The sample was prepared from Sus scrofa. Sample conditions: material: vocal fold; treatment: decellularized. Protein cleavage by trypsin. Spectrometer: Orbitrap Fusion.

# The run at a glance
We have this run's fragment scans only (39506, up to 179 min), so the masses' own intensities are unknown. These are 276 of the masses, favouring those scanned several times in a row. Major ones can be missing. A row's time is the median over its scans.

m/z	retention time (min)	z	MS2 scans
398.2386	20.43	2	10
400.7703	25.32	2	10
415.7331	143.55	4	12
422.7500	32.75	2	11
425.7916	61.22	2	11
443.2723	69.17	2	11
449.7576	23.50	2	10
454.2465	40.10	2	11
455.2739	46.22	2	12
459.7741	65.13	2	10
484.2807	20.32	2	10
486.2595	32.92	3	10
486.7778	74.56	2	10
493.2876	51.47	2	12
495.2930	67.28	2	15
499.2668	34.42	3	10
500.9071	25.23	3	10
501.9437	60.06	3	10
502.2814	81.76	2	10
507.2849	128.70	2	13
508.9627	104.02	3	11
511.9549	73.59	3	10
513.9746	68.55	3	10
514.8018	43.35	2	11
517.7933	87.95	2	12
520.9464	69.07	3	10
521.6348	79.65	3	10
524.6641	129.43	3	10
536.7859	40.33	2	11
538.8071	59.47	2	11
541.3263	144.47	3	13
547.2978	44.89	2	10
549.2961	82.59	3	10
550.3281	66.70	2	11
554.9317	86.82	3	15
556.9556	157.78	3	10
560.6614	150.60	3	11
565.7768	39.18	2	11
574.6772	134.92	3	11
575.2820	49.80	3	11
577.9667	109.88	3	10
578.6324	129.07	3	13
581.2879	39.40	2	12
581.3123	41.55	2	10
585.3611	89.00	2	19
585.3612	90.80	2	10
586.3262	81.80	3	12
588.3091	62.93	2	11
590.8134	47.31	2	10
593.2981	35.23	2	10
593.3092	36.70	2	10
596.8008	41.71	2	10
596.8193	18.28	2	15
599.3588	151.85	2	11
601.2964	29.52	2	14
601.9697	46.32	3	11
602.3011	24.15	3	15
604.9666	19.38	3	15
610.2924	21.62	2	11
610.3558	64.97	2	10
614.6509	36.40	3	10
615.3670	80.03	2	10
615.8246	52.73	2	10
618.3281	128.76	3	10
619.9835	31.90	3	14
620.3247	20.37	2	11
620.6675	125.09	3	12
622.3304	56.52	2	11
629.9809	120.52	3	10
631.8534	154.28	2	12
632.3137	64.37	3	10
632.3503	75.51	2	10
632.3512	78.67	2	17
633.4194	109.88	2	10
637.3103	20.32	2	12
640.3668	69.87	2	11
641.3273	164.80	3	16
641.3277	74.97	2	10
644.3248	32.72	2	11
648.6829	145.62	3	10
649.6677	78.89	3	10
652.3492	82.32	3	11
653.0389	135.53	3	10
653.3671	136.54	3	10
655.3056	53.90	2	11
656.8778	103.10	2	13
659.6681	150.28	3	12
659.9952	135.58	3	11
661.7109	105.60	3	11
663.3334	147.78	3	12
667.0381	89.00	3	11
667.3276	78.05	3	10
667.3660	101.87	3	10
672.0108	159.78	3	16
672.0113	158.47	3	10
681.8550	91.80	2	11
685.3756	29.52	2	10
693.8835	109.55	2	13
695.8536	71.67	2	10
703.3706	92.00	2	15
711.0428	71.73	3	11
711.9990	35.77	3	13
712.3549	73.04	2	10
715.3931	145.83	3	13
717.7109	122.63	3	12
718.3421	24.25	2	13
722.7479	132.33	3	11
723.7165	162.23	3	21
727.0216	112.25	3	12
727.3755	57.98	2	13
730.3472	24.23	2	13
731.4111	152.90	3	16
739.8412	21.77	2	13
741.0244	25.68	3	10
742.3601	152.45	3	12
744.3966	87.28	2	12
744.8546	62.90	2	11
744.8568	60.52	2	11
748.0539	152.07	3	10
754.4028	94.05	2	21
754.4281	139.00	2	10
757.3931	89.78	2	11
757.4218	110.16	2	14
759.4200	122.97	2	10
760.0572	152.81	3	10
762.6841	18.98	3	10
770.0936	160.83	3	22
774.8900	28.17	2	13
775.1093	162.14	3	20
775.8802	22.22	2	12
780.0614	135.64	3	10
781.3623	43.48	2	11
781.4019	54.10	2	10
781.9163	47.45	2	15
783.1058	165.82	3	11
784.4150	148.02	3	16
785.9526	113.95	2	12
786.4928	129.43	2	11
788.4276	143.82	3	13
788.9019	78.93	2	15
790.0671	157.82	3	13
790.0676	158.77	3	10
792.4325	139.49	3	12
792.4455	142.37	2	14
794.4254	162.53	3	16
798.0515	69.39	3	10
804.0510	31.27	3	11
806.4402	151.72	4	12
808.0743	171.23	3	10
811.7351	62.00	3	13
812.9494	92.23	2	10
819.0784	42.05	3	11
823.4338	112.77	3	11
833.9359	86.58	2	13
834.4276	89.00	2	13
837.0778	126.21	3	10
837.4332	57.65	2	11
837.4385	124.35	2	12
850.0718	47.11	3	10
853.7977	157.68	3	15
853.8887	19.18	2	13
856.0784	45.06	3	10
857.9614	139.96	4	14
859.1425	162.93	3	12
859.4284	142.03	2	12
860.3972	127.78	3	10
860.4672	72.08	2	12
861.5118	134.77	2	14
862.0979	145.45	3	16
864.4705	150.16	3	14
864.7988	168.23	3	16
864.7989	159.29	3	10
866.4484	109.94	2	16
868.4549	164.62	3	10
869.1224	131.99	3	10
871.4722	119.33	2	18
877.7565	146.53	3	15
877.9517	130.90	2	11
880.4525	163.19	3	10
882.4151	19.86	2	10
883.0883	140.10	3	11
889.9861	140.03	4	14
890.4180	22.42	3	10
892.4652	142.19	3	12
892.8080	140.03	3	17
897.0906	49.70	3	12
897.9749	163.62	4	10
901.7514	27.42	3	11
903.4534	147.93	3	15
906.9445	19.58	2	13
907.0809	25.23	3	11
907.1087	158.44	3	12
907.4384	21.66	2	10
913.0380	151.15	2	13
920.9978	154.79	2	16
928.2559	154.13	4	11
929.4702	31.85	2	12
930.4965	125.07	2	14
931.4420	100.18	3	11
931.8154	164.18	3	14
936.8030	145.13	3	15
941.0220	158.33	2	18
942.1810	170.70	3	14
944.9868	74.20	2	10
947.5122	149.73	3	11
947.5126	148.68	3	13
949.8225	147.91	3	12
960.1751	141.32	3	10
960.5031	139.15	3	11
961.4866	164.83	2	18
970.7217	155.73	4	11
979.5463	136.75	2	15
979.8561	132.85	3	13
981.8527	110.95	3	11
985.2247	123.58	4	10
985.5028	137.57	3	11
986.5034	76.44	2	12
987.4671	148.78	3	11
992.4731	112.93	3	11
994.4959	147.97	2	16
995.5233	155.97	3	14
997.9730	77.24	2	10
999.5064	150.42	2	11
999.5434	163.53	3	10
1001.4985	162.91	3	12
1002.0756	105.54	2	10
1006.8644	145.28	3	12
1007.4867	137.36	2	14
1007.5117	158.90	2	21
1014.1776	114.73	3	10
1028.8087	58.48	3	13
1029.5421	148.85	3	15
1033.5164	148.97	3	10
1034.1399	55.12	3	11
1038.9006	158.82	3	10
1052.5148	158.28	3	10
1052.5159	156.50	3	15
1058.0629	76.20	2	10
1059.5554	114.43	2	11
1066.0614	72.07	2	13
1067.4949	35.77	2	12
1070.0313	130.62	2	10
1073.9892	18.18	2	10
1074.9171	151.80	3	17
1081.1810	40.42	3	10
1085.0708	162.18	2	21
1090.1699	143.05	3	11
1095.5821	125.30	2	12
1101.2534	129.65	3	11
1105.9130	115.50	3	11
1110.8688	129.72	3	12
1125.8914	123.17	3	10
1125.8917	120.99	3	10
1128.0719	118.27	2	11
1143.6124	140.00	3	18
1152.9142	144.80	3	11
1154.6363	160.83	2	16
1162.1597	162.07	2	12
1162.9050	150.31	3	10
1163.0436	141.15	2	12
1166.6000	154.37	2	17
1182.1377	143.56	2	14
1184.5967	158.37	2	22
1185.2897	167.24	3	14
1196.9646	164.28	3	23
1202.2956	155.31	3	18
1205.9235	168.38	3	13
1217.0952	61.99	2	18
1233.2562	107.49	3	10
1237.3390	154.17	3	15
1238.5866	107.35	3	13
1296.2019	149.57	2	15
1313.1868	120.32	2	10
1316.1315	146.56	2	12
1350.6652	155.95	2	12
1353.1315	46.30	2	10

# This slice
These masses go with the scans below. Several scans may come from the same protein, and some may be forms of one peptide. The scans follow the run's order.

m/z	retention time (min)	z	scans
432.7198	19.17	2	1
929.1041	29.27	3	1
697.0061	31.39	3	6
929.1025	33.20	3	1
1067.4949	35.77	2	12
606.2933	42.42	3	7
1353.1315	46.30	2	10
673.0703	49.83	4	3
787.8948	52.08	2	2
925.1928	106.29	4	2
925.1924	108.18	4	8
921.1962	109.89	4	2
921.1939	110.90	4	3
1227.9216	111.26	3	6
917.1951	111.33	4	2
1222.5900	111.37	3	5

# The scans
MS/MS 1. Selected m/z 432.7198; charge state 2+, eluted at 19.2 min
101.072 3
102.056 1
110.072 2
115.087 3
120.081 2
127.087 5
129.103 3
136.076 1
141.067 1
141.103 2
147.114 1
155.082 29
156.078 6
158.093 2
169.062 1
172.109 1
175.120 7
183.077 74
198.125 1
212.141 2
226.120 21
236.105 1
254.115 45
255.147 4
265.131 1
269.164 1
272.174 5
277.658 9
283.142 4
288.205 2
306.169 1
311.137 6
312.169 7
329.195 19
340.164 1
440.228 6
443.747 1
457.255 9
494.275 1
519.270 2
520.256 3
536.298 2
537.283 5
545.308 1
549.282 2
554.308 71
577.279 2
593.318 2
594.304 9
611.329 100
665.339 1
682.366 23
Assignments:
mz,ion
175.120,y1 +R
272.174,y2 +P
329.195,y3 +G
457.255,y4 +Q
554.308,y5 +P
277.658,y5++
611.329,y6 +G
306.169,y6++
682.366,y7 +A
183.077,b2 +[Formyl]-GP
254.115,b3 +A
311.137,b4 +G
158.093,y1-NH3
255.147,y2-NH3
312.169,y3-NH3
440.228,y4-NH3
537.283,y5-NH3
594.304,y6-NH3
665.339,y7-NH3
236.105,b3-H2O
155.082,a2
226.120,a3
283.142,a4
340.164,int GPQG
101.072,immonium Q
Sequences that fit: {"[Formyl]-GPAGPQGPR": "probable"}
From: Collagen type I alpha 1 chain (COL1A1, A0A8D1NJM6)

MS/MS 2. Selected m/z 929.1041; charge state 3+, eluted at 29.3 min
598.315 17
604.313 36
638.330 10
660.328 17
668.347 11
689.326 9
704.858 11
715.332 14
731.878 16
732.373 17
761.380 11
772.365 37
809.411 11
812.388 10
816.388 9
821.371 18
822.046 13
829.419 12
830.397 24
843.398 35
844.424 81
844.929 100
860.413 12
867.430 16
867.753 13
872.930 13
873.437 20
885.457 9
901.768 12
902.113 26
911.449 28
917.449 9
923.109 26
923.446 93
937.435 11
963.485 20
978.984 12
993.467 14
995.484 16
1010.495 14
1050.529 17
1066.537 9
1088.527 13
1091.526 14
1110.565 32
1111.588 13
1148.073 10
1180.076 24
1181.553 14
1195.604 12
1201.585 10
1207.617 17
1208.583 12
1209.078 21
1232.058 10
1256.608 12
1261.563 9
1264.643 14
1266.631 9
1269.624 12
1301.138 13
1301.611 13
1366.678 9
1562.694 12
Assignments:
mz,ion
772.365,y8
843.398,y9 +A
1110.565,y12 +PGL
1207.617,y13 +P
604.313,y13++
1264.643,y14 +G
1180.076,y25++
1208.583,y26++ +G
1148.073,y25-CH4SO++
923.109,precursor-H2O+++
923.446,precursor-NH3+++
1209.078,y26++ iso1
Sequences that fit: {"QGPSGPSGERGPP[Oxidation]GPM[Oxidation]GPPGLAGPP[Oxidation]GESGR": "outside chance", "QGPSGPSGERGPP[Oxidation]GP[Oxidation]MGPPGLAGPP[Oxidation]GESGR": "outside chance", "QGPSGPSGERGP[Oxidation]P[Oxidation]GPMGPPGLAGPP[Oxidation]GESGR": "outside chance", "QGPSGP[Oxidation]SGERGPP[Oxidation]GPMGPPGLAGPP[Oxidation]GESGR": "outside chance"}
The peaks do not settle the modification site.
From: Collagen type I alpha 1 chain (COL1A1, A0A8D1NJM6), if the peptide is right

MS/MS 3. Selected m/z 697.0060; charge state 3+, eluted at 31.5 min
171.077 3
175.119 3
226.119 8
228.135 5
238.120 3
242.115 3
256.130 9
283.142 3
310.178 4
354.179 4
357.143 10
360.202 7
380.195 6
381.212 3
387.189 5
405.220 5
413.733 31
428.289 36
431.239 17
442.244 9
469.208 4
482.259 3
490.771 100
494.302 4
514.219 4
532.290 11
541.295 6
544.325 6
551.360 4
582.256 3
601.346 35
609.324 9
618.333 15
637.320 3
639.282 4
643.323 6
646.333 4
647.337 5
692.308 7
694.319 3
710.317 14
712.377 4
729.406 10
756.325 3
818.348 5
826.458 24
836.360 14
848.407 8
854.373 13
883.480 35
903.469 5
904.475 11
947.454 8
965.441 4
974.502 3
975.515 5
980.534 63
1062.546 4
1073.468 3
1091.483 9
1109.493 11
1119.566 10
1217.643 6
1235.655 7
Assignments: nothing assigned
Sequences that fit: no confident match

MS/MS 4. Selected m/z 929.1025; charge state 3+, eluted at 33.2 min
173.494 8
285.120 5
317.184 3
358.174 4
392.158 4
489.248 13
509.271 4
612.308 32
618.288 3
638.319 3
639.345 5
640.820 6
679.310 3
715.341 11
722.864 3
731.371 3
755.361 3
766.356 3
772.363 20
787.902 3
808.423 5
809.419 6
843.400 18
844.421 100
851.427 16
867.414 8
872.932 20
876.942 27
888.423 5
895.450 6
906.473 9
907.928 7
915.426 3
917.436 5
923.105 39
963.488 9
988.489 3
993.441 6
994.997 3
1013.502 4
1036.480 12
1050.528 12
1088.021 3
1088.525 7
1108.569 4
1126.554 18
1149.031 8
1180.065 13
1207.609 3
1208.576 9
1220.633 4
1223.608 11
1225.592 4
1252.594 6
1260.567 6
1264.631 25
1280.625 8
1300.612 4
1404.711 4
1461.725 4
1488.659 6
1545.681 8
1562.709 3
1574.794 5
Assignments:
mz,ion
618.288,y6
715.341,y7 +P
358.174,y7++
772.363,y8 +G
843.400,y9 +A
1013.502,y11 +GL
1126.554,y12 +P[Oxidation]
1223.608,y13 +P
612.308,y13++
1280.625,y14 +G
640.820,y14++
888.423,y19++
994.997,y21++ +RG
1088.021,y23++ +GE
1180.065,y25++ +PS
1208.576,y26++ +G
1300.612,y28++ +PS
867.414,y28+++
1562.709,b17
915.426,b20++ +PP[Oxidation]G
907.928,y20-H2O++
993.441,b11-NH3
1260.567,b14-NH3
679.310,b15-NH3++
1488.659,b16-NH3
1545.681,b17-NH3
923.105,precursor-H2O+++
509.271,int PP[Oxidation]GLAG
1088.525,y23++ iso1
Sequences that fit: {"QGPSGPSGERGPP[Oxidation]GPMGPP[Oxidation]GLAGPP[Oxidation]GESGR": "favoured"}
From: Collagen type I alpha 1 chain (COL1A1, A0A8D1NJM6), if the peptide is right

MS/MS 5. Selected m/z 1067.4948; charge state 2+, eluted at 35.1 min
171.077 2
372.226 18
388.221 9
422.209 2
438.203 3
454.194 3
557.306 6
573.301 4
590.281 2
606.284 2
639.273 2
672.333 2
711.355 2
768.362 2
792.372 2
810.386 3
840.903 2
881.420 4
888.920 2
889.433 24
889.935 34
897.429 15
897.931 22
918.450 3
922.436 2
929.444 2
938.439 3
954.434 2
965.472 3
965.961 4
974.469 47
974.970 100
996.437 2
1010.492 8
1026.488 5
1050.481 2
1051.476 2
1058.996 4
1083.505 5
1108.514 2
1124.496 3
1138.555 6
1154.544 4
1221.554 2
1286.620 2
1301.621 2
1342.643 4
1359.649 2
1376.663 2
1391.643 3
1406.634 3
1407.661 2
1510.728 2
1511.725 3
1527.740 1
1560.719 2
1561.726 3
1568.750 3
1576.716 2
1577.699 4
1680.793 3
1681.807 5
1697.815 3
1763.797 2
Assignments:
mz,ion
372.226,y4
557.306,y6 +GQ
672.333,y7 +D
1010.492,y11
1138.555,y13 +AG
1342.643,y15 +GF
1510.728,y17 +PA
1680.793,y19 +P[Oxidation]G
840.903,y19++
889.433,y20++ +P
974.469,y22++ +P[Oxidation]G
454.194,b5
996.437,b11
1124.496,b13 +AG
1221.554,b14 +P
1391.643,b16 +P[Oxidation]G
1577.699,b18 +AD
1050.481,y12-NH3
965.472,y22-H2O++
965.961,y22-NH3++
1058.996,precursor-NH3++
438.203,int P[Oxidation]GPP[Oxidation]G
889.935,y20++ iso1
974.970,y22++ iso1
1051.476,y12-NH3 iso1
1511.725,y17 iso1
1681.807,y19 iso1
Sequences that fit: {"GEP[Oxidation]GPP[Oxidation]GPAGFAGPP[Oxidation]GADGQPGAK": "outside chance", "GEP[Oxidation]GPP[Oxidation]GPAGFAGP[Oxidation]PGADGQPGAK": "outside chance"}
The peaks do not settle the modification site.
From: Collagen type I alpha 1 chain (COL1A1, A0A8D1NJM6), if the peptide is right

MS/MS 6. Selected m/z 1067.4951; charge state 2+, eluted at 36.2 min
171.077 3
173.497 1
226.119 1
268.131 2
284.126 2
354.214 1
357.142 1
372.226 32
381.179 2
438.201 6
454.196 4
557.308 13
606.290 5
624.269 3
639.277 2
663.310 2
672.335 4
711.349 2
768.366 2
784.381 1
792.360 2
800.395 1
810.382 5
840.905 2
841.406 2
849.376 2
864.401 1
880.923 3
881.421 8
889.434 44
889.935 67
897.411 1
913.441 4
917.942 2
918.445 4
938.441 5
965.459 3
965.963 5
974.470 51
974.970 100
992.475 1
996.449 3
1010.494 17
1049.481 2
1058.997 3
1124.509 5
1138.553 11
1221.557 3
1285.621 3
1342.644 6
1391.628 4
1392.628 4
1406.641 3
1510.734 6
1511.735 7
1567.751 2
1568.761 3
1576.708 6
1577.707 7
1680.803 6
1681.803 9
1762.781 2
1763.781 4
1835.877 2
Assignments:
mz,ion
372.226,y4
557.308,y6 +GQ
672.335,y7 +D
800.395,y9 +GA
913.441,y10 +P[Oxidation]
1010.494,y11 +P
1138.553,y13 +AG
1285.621,y14 +F
1342.644,y15 +G
1510.734,y17 +PA
1567.751,y18 +G
784.381,y18++
1680.803,y19 +P[Oxidation]
840.905,y19++
889.434,y20++ +P
917.942,y21++ +G
974.470,y22++ +P[Oxidation]
357.142,b4
454.196,b5 +P
624.269,b7 +P[Oxidation]G
792.360,b9 +PA
849.376,b10 +G
996.449,b11 +F
1124.509,b13 +AG
1221.557,b14 +P
1391.628,b16 +P[Oxidation]G
1577.707,b18 +AD
1762.781,b20 +GQ
354.214,y4-H2O
992.475,y11-H2O
663.310,y15-NH3++
880.923,y20-NH3++
965.459,y22-H2O++
965.963,y22-NH3++
1049.481,b12-H2O
1058.997,precursor-NH3++
171.077,int P[Oxidation]G
226.119,int QP
268.131,int P[Oxidation]GP
381.179,int P[Oxidation]GPP[Oxidation]
438.201,int P[Oxidation]GPP[Oxidation]G
841.406,y19++ iso1
889.935,y20++ iso1
918.445,y21++ iso1
974.970,y22++ iso1
1392.628,b16 iso1
1511.735,y17 iso1
1568.761,y18 iso1
1681.803,y19 iso1
1763.781,b20 iso1
Sequences that fit: {"GEP[Oxidation]GPP[Oxidation]GPAGFAGPP[Oxidation]GADGQPGAK": "favoured"}
From: Collagen type I alpha 1 chain (COL1A1, A0A8D1NJM6), if the peptide is right

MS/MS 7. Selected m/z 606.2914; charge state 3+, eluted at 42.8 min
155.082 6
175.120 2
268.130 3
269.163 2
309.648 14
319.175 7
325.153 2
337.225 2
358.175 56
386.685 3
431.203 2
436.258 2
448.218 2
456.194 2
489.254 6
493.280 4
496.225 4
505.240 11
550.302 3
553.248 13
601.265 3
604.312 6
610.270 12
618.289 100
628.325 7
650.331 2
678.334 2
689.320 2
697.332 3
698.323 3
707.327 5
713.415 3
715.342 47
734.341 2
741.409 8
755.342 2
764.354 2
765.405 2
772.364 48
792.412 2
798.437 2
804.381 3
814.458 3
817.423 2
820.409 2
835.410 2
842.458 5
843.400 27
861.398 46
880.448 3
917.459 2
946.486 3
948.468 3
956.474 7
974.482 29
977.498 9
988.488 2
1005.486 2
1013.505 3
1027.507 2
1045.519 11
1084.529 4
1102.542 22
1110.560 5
Assignments:
mz,ion
175.120,y1 +R
319.175,y3 +SG
448.218,y4 +E
505.240,y5 +G
618.289,y6 +P[Oxidation]
309.648,y6++
715.342,y7 +P
358.175,y7++
772.364,y8 +G
386.685,y8++
843.400,y9 +A
1013.505,y11 +GL
1110.560,y12 +P
604.312,y13++ +P
155.082,b2 +GP
268.130,b3 +P[Oxidation]
325.153,b4 +G
553.248,b6 +PM
610.270,b7 +G
707.327,b8 +P
804.381,b9 +P
861.398,b10 +G
974.482,b11 +L
1045.519,b12 +A
1102.542,b13 +G
601.265,y6-NH3
697.332,y7-H2O
755.342,y8-NH3
1027.507,b12-H2O
1084.529,b13-H2O
946.486,a11
436.258,int PPGLA
456.194,int P[Oxidation]GPMG
493.280,int PPGLAG
496.225,int PP[Oxidation]GPM
Sequences that fit: {"GPP[Oxidation]GPMGPPGLAGPP[Oxidation]GESGR": "favoured"}
From: Collagen type I alpha 1 chain (COL1A1, A0A8D1NJM6), if the peptide is right

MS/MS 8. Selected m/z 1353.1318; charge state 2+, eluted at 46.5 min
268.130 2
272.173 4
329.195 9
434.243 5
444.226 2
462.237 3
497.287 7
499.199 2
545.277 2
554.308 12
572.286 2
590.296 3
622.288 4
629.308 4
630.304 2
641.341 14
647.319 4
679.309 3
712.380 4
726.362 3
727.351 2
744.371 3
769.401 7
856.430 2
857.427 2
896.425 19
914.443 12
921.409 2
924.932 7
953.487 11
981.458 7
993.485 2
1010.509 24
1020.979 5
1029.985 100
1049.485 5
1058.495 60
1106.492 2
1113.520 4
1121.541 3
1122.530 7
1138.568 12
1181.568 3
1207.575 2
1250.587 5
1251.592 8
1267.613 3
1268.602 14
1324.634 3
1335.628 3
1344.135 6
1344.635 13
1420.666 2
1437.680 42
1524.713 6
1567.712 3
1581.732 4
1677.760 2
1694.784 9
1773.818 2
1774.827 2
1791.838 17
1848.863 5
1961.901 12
Assignments:
mz,ion
272.173,y2 +PR
329.195,y3 +G
497.287,y5 +PA
554.308,y6 +G
641.341,y7 +S
712.380,y8 +A
769.401,y9 +G
856.430,y10 +S
953.487,y11 +P
1010.509,y12 +G
1138.568,y13 +Q
1267.613,y14 +E
1324.634,y15 +G
1437.680,y16 +P[Oxidation]
1524.713,y17 +S
1581.732,y18 +G
1694.784,y19 +P[Oxidation]
1791.838,y20 +P
896.425,y20++
1848.863,y21 +G
924.932,y21++
1961.901,y22 +P[Oxidation]
981.458,y22++
1029.985,y23++ +P
1058.495,y24++ +G
1122.530,y25++ +Q
1207.575,y27++ +GL
462.237,b5
590.296,b6 +Q
647.319,b7 +G
744.371,b8 +P
857.427,b9 +P[Oxidation]
914.443,b10 +G
1181.568,b13 +PP[Oxidation]G
1268.602,b14 +S
1567.712,b17 +P[Oxidation]GE
1121.541,y13-NH3
1773.818,y20-H2O
1020.979,y23-H2O++
1049.485,y24-H2O++
1113.520,y25-H2O++
444.226,b5-H2O
572.286,b6-H2O
629.308,b7-H2O
726.362,b8-H2O
727.351,b8-NH3
993.485,b11-H2O
1250.587,b14-H2O
1420.666,b16-H2O
1677.760,b18-H2O
434.243,a5
1344.135,precursor-H2O++
1344.635,precursor-NH3++
268.130,int GPP[Oxidation]
1774.827,y20-H2O iso1
Sequences that fit: {"GFSGLQGPP[Oxidation]GPP[Oxidation]GSP[Oxidation]GEQGPSGASGPAGPR": "favoured"}
From: Collagen type I alpha 1 chain (COL1A1, A0A8D1NJM6), if the peptide is right

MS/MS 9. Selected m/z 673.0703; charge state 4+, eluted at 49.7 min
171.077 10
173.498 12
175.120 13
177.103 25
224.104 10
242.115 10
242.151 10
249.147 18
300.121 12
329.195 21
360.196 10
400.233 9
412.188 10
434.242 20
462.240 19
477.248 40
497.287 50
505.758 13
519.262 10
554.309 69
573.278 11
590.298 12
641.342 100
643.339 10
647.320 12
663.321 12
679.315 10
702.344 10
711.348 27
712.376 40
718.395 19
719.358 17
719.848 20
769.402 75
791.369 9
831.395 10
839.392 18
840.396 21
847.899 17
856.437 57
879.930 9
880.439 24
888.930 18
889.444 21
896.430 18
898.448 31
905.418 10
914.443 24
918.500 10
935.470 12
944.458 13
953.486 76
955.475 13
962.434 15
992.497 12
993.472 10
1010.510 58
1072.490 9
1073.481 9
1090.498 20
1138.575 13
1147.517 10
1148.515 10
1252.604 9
Assignments:
mz,ion
175.120,y1 +R
329.195,y3 +GP
400.233,y4 +A
497.287,y5 +P
249.147,y5++
554.309,y6 +G
641.342,y7 +S
712.376,y8 +A
769.402,y9 +G
856.437,y10 +S
953.486,y11 +P
477.248,y11++
1010.510,y12 +G
505.758,y12++
1138.575,y13 +Q
791.369,y18++
847.899,y19++ +P[Oxidation]
896.430,y20++ +P
462.240,b5
590.298,b6 +Q
647.320,b7 +G
898.448,b10 +PPG
1252.604,b14
935.470,y11-H2O
992.497,y12-H2O
880.439,b10-H2O
177.103,a2
434.242,a5
171.077,int P[Oxidation]G
224.104,int GPS-H2O
242.115,int GPS
242.151,int LQ
300.121,int P[Oxidation]GE
412.188,int EQGP
519.262,int PPGPP[Oxidation]G
Sequences that fit: {"GFSGLQGPPGPP[Oxidation]GSP[Oxidation]GEQGPSGASGPAGPR": "favoured"}
From: Collagen type I alpha 1 chain (COL1A1, A0A8D1NJM6), if the peptide is right

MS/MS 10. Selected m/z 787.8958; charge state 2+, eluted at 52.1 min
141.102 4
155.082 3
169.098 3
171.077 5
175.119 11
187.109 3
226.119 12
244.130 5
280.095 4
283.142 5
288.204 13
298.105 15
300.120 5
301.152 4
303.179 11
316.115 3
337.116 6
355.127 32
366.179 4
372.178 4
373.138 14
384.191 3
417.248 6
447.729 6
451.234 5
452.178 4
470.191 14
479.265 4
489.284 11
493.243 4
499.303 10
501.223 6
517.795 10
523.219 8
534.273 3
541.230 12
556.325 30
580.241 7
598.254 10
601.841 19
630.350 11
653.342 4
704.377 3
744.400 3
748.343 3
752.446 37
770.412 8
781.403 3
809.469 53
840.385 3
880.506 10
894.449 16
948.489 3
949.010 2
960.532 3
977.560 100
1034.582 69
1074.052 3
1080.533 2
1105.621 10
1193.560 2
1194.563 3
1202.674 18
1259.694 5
Assignments:
mz,ion
175.119,y1 +R
303.179,y3 +GA
499.303,y5 +PV
556.325,y6 +G
752.446,y8 +PV
809.469,y9 +G
880.506,y10 +A
977.560,y11 +P
489.284,y11++
1034.582,y12 +G
517.795,y12++
1105.621,y13 +A
1202.674,y14 +P
601.841,y14++
1259.694,y15 +G
630.350,y15++
316.115,b3 +[Formyl]-GET
373.138,b4 +G
470.191,b5 +P
541.230,b6 +A
598.254,b7 +G
960.532,y11-NH3
298.105,b3-H2O
355.127,b4-H2O
452.178,b5-H2O
523.219,b6-H2O
580.241,b7-H2O
141.102,int PA-CO
155.082,int GP
169.098,int PA
226.119,int GPA
283.142,int GPAG
451.234,int PAGPAG
479.265,int PAGPVG
Sequences that fit: {"[Formyl]-GETGPAGPAGPVGPVGAR": "favoured", "GET[Formyl]GPAGPAGPVGPVGAR": "outside chance"}
The peaks do not settle the modification site.
From: Collagen type I alpha 1 chain (COL1A1, A0A8D1NJM6)

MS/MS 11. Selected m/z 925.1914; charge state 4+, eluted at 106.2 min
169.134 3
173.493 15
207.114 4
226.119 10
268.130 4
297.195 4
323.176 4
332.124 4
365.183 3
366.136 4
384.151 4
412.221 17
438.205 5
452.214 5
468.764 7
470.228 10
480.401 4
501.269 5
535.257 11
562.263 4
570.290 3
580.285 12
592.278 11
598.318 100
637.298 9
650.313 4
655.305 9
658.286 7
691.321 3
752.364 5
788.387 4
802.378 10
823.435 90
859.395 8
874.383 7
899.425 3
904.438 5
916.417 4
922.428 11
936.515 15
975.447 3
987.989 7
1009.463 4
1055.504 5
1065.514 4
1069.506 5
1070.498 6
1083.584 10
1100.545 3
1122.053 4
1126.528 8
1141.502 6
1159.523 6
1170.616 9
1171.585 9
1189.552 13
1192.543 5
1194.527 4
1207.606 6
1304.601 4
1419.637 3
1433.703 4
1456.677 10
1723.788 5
Assignments:
mz,ion
501.269,y4
598.318,y5 +P
823.435,y7 +PQ
412.221,y7++
936.515,y8 +L
468.764,y8++
1083.584,y9 +F
1170.616,y10 +S
987.989,y18++
655.305,b8
752.364,b9 +P
922.428,b11 +P[Oxidation]G
1189.552,b14 +PP[Oxidation]G
1456.677,b17 +P[Oxidation]PG
1723.788,b20 +P[Oxidation]PG
384.151,b5-H2O
637.298,b8-H2O
226.119,int PQ
268.130,int GPP[Oxidation]
365.183,int PP[Oxidation]GP
452.214,int PPQE
535.257,int PP[Oxidation]GPP[Oxidation]G
Sequences that fit: {"TGDAGPVGPP[Oxidation]GPP[Oxidation]GP[Oxidation]PGP[Oxidation]PGPPSGGFDFSFLPQPPQEK": "outside chance", "TGDAGPVGPP[Oxidation]GP[Oxidation]PGPP[Oxidation]GP[Oxidation]PGPPSGGFDFSFLPQPPQEK": "outside chance", "TGDAGPVGPP[Oxidation]GP[Oxidation]PGP[Oxidation]PGPP[Oxidation]GPPSGGFDFSFLPQPPQEK": "outside chance"}
The peaks do not settle the modification site.
From: Collagen type I alpha 1 chain (COL1A1, A0A8D1NJM6), if the peptide is right

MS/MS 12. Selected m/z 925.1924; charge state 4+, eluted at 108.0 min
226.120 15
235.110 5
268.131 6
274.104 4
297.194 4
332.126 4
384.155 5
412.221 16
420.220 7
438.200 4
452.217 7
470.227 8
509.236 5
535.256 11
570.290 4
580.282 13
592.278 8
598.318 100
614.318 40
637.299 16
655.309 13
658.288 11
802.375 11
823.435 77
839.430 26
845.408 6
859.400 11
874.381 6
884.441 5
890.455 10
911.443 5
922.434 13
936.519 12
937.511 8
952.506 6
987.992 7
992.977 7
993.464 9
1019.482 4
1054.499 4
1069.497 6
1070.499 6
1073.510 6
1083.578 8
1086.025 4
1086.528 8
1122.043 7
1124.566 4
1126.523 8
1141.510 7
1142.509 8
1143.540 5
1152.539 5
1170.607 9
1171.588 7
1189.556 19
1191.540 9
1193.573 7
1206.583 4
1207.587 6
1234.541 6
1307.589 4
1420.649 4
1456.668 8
Assignments:
mz,ion
598.318,y5
823.435,y7 +PQ
412.221,y7++
936.519,y8 +L
1083.578,y9 +F
1170.607,y10 +S
987.992,y18++
1206.583,y23++
274.104,b3 +TGD
655.309,b8
922.434,b11 +PP[Oxidation]G
1019.482,b12 +P
1189.556,b14 +P[Oxidation]G
1456.668,b17 +PP[Oxidation]G
384.155,b5-H2O
580.282,b7-H2O
637.299,b8-H2O
226.120,int PQ
235.110,int FS
268.131,int GPP[Oxidation]
438.200,int P[Oxidation]GPP[Oxidation]G
452.217,int PPQE
535.256,int PP[Oxidation]GPP[Oxidation]G
Sequences that fit: {"TGDAGPVGPP[Oxidation]GPP[Oxidation]GPP[Oxidation]GP[Oxidation]PGPPSGGFDFSFLPQPPQEK": "outside chance"}
From: Collagen type I alpha 1 chain (COL1A1, A0A8D1NJM6), if the peptide is right

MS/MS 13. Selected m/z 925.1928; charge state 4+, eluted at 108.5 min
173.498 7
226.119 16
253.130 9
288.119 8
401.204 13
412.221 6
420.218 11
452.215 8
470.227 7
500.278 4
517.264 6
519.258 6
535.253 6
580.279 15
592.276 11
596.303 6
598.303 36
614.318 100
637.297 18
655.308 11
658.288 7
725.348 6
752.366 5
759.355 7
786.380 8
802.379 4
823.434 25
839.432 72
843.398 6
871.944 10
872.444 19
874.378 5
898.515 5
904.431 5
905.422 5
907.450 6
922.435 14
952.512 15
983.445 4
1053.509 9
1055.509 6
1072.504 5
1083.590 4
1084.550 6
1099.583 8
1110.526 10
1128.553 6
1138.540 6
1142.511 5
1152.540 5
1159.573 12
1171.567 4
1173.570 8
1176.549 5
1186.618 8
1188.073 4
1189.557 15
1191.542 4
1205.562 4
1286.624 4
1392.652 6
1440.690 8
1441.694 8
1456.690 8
Assignments:
mz,ion
517.264,y4
614.318,y5 +P
839.432,y7 +PQ
420.218,y7++
952.512,y8 +L
1099.583,y9 +F
1186.618,y10 +S
655.308,b8
752.366,b9 +P
922.435,b11 +P[Oxidation]G
1189.557,b14 +PP[Oxidation]G
1286.624,b15 +P
1456.690,b17 +P[Oxidation]G
596.303,y5-H2O
725.348,y6-NH3
580.279,b7-H2O
637.297,b8-H2O
904.431,b11-H2O
226.119,int PQ
519.258,int PP[Oxidation]GPPG
535.253,int PP[Oxidation]GPP[Oxidation]G
Sequences that fit: {"TGDAGPVGPP[Oxidation]GPP[Oxidation]GPP[Oxidation]GPPGPPSGGFDFSFLPQPP[Oxidation]QEK": "outside chance", "TGDAGPVGPP[Oxidation]GPPGPP[Oxidation]GPP[Oxidation]GPPSGGFDFSFLPQPP[Oxidation]QEK": "outside chance"}
The peaks do not settle the modification site.
From: Collagen type I alpha 1 chain (COL1A1, A0A8D1NJM6), if the peptide is right

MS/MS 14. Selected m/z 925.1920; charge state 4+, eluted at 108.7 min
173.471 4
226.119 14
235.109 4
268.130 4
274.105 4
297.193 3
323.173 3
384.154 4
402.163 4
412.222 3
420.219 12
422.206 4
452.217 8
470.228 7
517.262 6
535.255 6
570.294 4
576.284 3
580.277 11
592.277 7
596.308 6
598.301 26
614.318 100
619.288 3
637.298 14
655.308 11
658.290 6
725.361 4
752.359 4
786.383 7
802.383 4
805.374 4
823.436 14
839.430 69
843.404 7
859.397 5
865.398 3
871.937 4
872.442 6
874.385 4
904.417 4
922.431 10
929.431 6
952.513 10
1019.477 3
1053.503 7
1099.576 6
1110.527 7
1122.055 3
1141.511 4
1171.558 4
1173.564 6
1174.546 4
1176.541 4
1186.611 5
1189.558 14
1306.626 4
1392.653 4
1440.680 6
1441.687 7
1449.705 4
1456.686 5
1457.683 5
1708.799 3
Assignments:
mz,ion
517.262,y4
614.318,y5 +P
839.430,y7 +PQ
420.219,y7++
952.513,y8 +L
1099.576,y9 +F
1186.611,y10 +S
274.105,b3 +TGD
402.163,b5 +AG
655.308,b8 +PVG
752.359,b9 +P
865.398,b10 +P[Oxidation]
922.431,b11 +G
1019.477,b12 +P
1189.558,b14 +P[Oxidation]G
1440.680,b17 +PPG
596.308,y5-H2O
384.154,b5-H2O
580.277,b7-H2O
637.298,b8-H2O
904.417,b11-H2O
1171.558,b14-H2O
226.119,int PQ
235.109,int FS
268.130,int GPP[Oxidation]
323.173,int PQP
422.206,int P[Oxidation]GPPG
452.217,int P[Oxidation]GPPS
535.255,int PP[Oxidation]GPP[Oxidation]G
1441.687,b17 iso1
Sequences that fit: {"TGDAGPVGPP[Oxidation]GPP[Oxidation]GPPGPP[Oxidation]GPPSGGFDFSFLPQPP[Oxidation]QEK": "outside chance", "TGDAGPVGPP[Oxidation]GPP[Oxidation]GPP[Oxidation]GPPGPPSGGFDFSFLPQPP[Oxidation]QEK": "outside chance"}
The peaks do not settle the modification site.
From: Collagen type I alpha 1 chain (COL1A1, A0A8D1NJM6), if the peptide is right

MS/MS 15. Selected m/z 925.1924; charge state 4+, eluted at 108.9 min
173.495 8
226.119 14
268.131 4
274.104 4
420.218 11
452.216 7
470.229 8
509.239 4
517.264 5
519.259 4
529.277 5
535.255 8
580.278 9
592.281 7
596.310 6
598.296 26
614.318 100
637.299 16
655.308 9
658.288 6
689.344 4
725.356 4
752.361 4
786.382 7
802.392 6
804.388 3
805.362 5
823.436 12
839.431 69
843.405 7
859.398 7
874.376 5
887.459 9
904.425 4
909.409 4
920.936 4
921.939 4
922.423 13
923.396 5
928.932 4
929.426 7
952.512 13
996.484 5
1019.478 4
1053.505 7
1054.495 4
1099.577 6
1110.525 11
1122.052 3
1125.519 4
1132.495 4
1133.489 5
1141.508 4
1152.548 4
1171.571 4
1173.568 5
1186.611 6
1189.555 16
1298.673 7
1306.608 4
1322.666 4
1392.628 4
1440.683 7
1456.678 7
Assignments:
mz,ion
517.264,y4
614.318,y5 +P
839.431,y7 +PQ
420.218,y7++
952.512,y8 +L
1099.577,y9 +F
1186.611,y10 +S
274.104,b3 +TGD
655.308,b8
752.361,b9 +P
922.423,b11 +P[Oxidation]G
1019.478,b12 +P
1189.555,b14 +P[Oxidation]G
1456.678,b17 +P[Oxidation]PG
596.310,y5-H2O
725.356,y6-NH3
580.278,b7-H2O
637.299,b8-H2O
904.425,b11-H2O
920.936,precursor-NH3++++
226.119,int PQ
268.131,int GPP[Oxidation]
519.259,int P[Oxidation]PGPPG
535.255,int PP[Oxidation]GPP[Oxidation]G
Sequences that fit: {"TGDAGPVGPP[Oxidation]GPP[Oxidation]GP[Oxidation]PGPPGPPSGGFDFSFLPQPP[Oxidation]QEK": "outside chance", "TGDAGPVGPP[Oxidation]GPP[Oxidation]GPPGP[Oxidation]PGPPSGGFDFSFLPQPP[Oxidation]QEK": "outside chance"}
The peaks do not settle the modification site.
From: Collagen type I alpha 1 chain (COL1A1, A0A8D1NJM6), if the peptide is right

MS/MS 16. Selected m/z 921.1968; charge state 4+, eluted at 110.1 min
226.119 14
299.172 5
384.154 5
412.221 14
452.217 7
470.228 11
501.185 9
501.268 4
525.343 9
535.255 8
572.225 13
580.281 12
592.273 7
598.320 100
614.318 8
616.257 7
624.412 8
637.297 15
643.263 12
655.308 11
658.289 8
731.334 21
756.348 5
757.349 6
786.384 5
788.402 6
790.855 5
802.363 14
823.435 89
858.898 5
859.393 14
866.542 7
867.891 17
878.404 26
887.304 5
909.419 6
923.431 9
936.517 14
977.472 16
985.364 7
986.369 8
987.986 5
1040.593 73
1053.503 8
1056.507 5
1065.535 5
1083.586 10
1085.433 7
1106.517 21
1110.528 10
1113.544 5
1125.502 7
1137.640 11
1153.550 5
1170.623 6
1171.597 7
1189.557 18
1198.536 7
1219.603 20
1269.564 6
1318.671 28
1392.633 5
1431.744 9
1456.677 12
Assignments:
mz,ion
501.268,y4
598.320,y5 +P
823.435,y7 +PQ
412.221,y7++
936.517,y8 +L
1083.586,y9 +F
1170.623,y10 +S
987.986,y18++
1113.544,y21++ +PPG
655.308,b8
1189.557,b14
1456.677,b17 +PP[Oxidation]G
1056.507,y20-NH3++
384.154,b5-H2O
580.281,b7-H2O
637.297,b8-H2O
226.119,int AGP
452.217,int PPQE
535.255,int PP[Oxidation]GPP[Oxidation]G
Sequences that fit: {"TGDAGPVGPP[Oxidation]GPP[Oxidation]GPP[Oxidation]GPPGPPSGGFDFSFLPQPPQEK": "outside chance"}
From: Collagen type I alpha 1 chain (COL1A1, A0A8D1NJM6), if the peptide is right

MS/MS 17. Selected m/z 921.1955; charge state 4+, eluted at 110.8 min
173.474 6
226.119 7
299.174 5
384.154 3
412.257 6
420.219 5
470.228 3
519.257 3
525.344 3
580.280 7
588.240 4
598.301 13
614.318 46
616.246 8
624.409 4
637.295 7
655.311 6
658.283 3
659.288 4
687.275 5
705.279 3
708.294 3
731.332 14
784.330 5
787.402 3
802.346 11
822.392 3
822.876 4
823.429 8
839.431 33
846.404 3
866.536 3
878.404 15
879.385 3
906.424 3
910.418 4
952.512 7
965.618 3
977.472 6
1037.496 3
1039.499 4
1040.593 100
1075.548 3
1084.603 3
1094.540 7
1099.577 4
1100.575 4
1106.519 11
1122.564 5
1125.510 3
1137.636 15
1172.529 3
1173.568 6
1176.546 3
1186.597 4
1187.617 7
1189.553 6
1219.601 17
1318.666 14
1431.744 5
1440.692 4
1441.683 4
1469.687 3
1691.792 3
Assignments:
mz,ion
614.318,y5
839.431,y7 +PQ
420.219,y7++
952.512,y8 +L
1099.577,y9 +F
1186.597,y10 +S
655.311,b8
906.424,b11 +PPG
1189.553,b14 +P[Oxidation]P[Oxidation]G
1440.692,b17 +PPG
1691.792,b20 +PPG
822.392,y7-NH3
846.404,y15-H2O++
384.154,b5-H2O
580.280,b7-H2O
637.295,b8-H2O
226.119,int AGP
519.257,int P[Oxidation]GPPGP
1100.575,y9 iso1
1441.683,b17 iso1
Sequences that fit: {"TGDAGPVGPPGP[Oxidation]P[Oxidation]GPPGPPGPPSGGFDFSFLPQPP[Oxidation]QEK": "outside chance", "TGDAGPVGPP[Oxidation]GP[Oxidation]PGPPGPPGPPSGGFDFSFLPQPP[Oxidation]QEK": "outside chance"}
The peaks do not settle the modification site.
From: Collagen type I alpha 1 chain (COL1A1, A0A8D1NJM6), if the peptide is right

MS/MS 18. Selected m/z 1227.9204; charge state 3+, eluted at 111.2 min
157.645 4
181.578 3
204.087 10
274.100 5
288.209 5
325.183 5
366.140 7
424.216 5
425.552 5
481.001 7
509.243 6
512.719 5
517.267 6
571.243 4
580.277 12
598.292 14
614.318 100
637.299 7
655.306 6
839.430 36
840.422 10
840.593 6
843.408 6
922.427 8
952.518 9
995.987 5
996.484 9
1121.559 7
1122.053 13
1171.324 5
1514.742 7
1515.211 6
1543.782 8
Assignments:
mz,ion
517.267,y4
614.318,y5 +P
839.430,y7 +PQ
952.518,y8 +L
995.987,y18++
1121.559,y21++ +PPG
274.100,b3 +TGD
598.292,b7
655.306,b8 +G
922.427,b11 +PP[Oxidation]G
580.277,b7-H2O
637.299,b8-H2O
996.484,y18++ iso1
1122.053,y21++ iso1
Sequences that fit: {"TGDAGPVGPP[Oxidation]GP[Oxidation]PGPPGPPGPPSGGFDFSFLPQPP[Oxidation]QEK": "outside chance", "TGDAGPVGP[Oxidation]PGPP[Oxidation]GPPGPPGPPSGGFDFSFLPQPP[Oxidation]QEK": "outside chance", "TGDAGPVGP[Oxidation]PGPPGPP[Oxidation]GPPGPPSGGFDFSFLPQPP[Oxidation]QEK": "outside chance"}
The peaks do not settle the modification site.
From: Collagen type I alpha 1 chain (COL1A1, A0A8D1NJM6), if the peptide is right

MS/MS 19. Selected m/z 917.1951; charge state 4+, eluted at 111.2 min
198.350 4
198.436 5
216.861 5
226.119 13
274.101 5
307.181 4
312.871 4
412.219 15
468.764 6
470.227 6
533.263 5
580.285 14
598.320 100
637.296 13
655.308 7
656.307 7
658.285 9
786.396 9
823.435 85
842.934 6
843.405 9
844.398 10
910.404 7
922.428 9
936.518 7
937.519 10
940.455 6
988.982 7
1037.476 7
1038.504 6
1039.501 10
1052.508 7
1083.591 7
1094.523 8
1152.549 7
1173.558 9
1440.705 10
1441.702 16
Assignments:
mz,ion
598.320,y5
823.435,y7 +PQ
412.219,y7++
936.518,y8 +L
468.764,y8++
1083.591,y9 +F
274.101,b3 +TGD
655.308,b8
922.428,b11 +PP[Oxidation]G
1173.558,b14 +PPG
637.296,b8-H2O
226.119,int PQ
Sequences that fit: {"TGDAGPVGPP[Oxidation]GPPGPPGPP[Oxidation]GPPSGGFDFSFLPQPPQEK": "outside chance", "TGDAGPVGPP[Oxidation]GPPGPP[Oxidation]GPPGPPSGGFDFSFLPQPPQEK": "outside chance"}
The peaks do not settle the modification site.
From: Collagen type I alpha 1 chain (COL1A1, A0A8D1NJM6), if the peptide is right

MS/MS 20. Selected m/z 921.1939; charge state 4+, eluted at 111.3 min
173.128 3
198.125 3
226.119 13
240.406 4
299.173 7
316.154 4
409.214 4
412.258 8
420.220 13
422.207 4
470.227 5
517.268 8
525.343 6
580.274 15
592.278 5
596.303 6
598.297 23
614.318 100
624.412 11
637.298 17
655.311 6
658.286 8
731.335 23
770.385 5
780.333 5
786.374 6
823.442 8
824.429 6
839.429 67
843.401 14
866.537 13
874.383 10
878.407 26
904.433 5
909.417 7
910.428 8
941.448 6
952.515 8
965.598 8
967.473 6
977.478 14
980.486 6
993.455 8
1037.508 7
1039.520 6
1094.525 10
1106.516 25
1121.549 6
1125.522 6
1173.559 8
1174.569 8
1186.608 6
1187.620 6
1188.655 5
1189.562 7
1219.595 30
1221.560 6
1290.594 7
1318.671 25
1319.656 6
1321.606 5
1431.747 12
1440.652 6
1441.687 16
Assignments:
mz,ion
517.268,y4
614.318,y5 +P
839.429,y7 +PQ
420.220,y7++
952.515,y8 +L
1186.608,y10 +SF
1121.549,y21++
655.311,b8
1173.559,b14
596.303,y5-H2O
580.274,b7-H2O
637.298,b8-H2O
226.119,int AGP
422.207,int PGPP[Oxidation]G
1174.569,b14 iso1
1187.620,y10 iso1
Sequences that fit: {"TGDAGPVGP[Oxidation]PGPPGPP[Oxidation]GPPGPPSGGFDFSFLPQPP[Oxidation]QEK": "outside chance", "TGDAGPVGPP[Oxidation]GPPGP[Oxidation]PGPPGPPSGGFDFSFLPQPP[Oxidation]QEK": "outside chance", "TGDAGPVGPPGPP[Oxidation]GP[Oxidation]PGPPGPPSGGFDFSFLPQPP[Oxidation]QEK": "outside chance"}
The peaks do not settle the modification site.
From: Collagen type I alpha 1 chain (COL1A1, A0A8D1NJM6), if the peptide is right

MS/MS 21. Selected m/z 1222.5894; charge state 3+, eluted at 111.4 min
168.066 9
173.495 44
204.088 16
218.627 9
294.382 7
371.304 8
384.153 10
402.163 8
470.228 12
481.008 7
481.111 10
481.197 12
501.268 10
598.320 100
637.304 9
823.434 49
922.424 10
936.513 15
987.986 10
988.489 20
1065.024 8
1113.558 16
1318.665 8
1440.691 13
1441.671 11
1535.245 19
Assignments:
mz,ion
501.268,y4
598.320,y5 +P
823.434,y7 +PQ
936.513,y8 +L
987.986,y18++
1065.024,y20++ +PG
1113.558,y21++ +P
402.163,b5
922.424,b11
1440.691,b17
384.153,b5-H2O
988.489,y18++ iso1
Sequences that fit: {"TGDAGPVGPP[Oxidation]GPP[Oxidation]GPPGPPGPPSGGFDFSFLPQPPQEK": "outside chance", "TGDAGPVGPP[Oxidation]GPPGPP[Oxidation]GPPGPPSGGFDFSFLPQPPQEK": "outside chance"}
The peaks do not settle the modification site.
From: Collagen type I alpha 1 chain (COL1A1, A0A8D1NJM6), if the peptide is right

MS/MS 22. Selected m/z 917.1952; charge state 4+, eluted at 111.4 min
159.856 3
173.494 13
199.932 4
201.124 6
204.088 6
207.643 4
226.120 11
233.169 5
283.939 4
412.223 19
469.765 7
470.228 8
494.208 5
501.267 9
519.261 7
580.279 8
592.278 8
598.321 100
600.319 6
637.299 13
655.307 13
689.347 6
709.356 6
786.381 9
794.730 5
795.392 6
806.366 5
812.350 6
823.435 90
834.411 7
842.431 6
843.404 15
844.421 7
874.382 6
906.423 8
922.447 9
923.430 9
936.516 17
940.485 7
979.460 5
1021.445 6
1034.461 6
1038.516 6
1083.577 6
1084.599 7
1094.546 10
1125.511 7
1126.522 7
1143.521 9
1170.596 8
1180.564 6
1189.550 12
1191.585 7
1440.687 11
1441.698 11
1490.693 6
Assignments: nothing assigned
Sequences that fit: unassigned

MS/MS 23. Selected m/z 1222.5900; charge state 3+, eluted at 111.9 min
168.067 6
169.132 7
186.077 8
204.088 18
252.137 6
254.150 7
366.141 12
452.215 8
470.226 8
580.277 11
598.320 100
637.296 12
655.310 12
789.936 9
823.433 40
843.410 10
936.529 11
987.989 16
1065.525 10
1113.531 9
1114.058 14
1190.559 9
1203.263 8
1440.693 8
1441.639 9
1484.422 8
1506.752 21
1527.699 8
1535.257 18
Assignments: nothing assigned
Sequences that fit: unknown

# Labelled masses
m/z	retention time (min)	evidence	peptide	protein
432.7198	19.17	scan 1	[Formyl]-GPAGPQGPR	COL1A1
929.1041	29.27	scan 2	QGPSGPSGERGPP[Oxidation]GPM[Oxidation]GPPGLAGPP[Oxidation]GESGR (only a guess)	COL1A1, if the peptide is right
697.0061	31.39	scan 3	unlabelled	-
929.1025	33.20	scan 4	QGPSGPSGERGPP[Oxidation]GPMGPP[Oxidation]GLAGPP[Oxidation]GESGR (uncertain)	COL1A1, if the peptide is right
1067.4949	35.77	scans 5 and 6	GEP[Oxidation]GPP[Oxidation]GPAGFAGPP[Oxidation]GADGQPGAK (uncertain)	COL1A1, if the peptide is right
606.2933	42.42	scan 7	GPP[Oxidation]GPMGPPGLAGPP[Oxidation]GESGR (uncertain)	COL1A1, if the peptide is right
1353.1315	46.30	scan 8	GFSGLQGPP[Oxidation]GPP[Oxidation]GSP[Oxidation]GEQGPSGASGPAGPR (uncertain)	COL1A1, if the peptide is right
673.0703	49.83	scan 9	GFSGLQGPPGPP[Oxidation]GSP[Oxidation]GEQGPSGASGPAGPR (uncertain)	COL1A1, if the peptide is right
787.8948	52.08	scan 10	[Formyl]-GETGPAGPAGPVGPVGAR (site uncertain)	COL1A1
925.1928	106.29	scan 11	TGDAGPVGPP[Oxidation]GPP[Oxidation]GP[Oxidation]PGP[Oxidation]PGPPSGGFDFSFLPQPPQEK (only a guess)	COL1A1, if the peptide is right
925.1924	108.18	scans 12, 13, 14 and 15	TGDAGPVGPP[Oxidation]GPP[Oxidation]GPP[Oxidation]GP[Oxidation]PGPPSGGFDFSFLPQPPQEK (only a guess)	COL1A1, if the peptide is right
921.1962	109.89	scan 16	TGDAGPVGPP[Oxidation]GPP[Oxidation]GPP[Oxidation]GPPGPPSGGFDFSFLPQPPQEK (only a guess)	COL1A1, if the peptide is right
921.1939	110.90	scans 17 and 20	TGDAGPVGPPGP[Oxidation]P[Oxidation]GPPGPPGPPSGGFDFSFLPQPP[Oxidation]QEK (only a guess)	COL1A1, if the peptide is right
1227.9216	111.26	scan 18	TGDAGPVGPP[Oxidation]GP[Oxidation]PGPPGPPGPPSGGFDFSFLPQPP[Oxidation]QEK (only a guess)	COL1A1, if the peptide is right
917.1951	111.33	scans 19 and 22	TGDAGPVGPP[Oxidation]GPPGPPGPP[Oxidation]GPPSGGFDFSFLPQPPQEK (only a guess)	COL1A1, if the peptide is right
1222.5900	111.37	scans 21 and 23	TGDAGPVGPP[Oxidation]GPP[Oxidation]GPPGPPGPPSGGFDFSFLPQPPQEK (only a guess)	COL1A1, if the peptide is right

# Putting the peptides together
- Scans 1 and 10: 2 peptides of Collagen type I alpha 1 chain (COL1A1, A0A8D1NJM6). These scans cover residues 1069-1095 of its 1486 residues. Scans 2, 4, 5, 6, 7, 8, 9, 11, 12, 13, 14, 15, 16, 17, 18, 19, 20 and 21 may belong here too.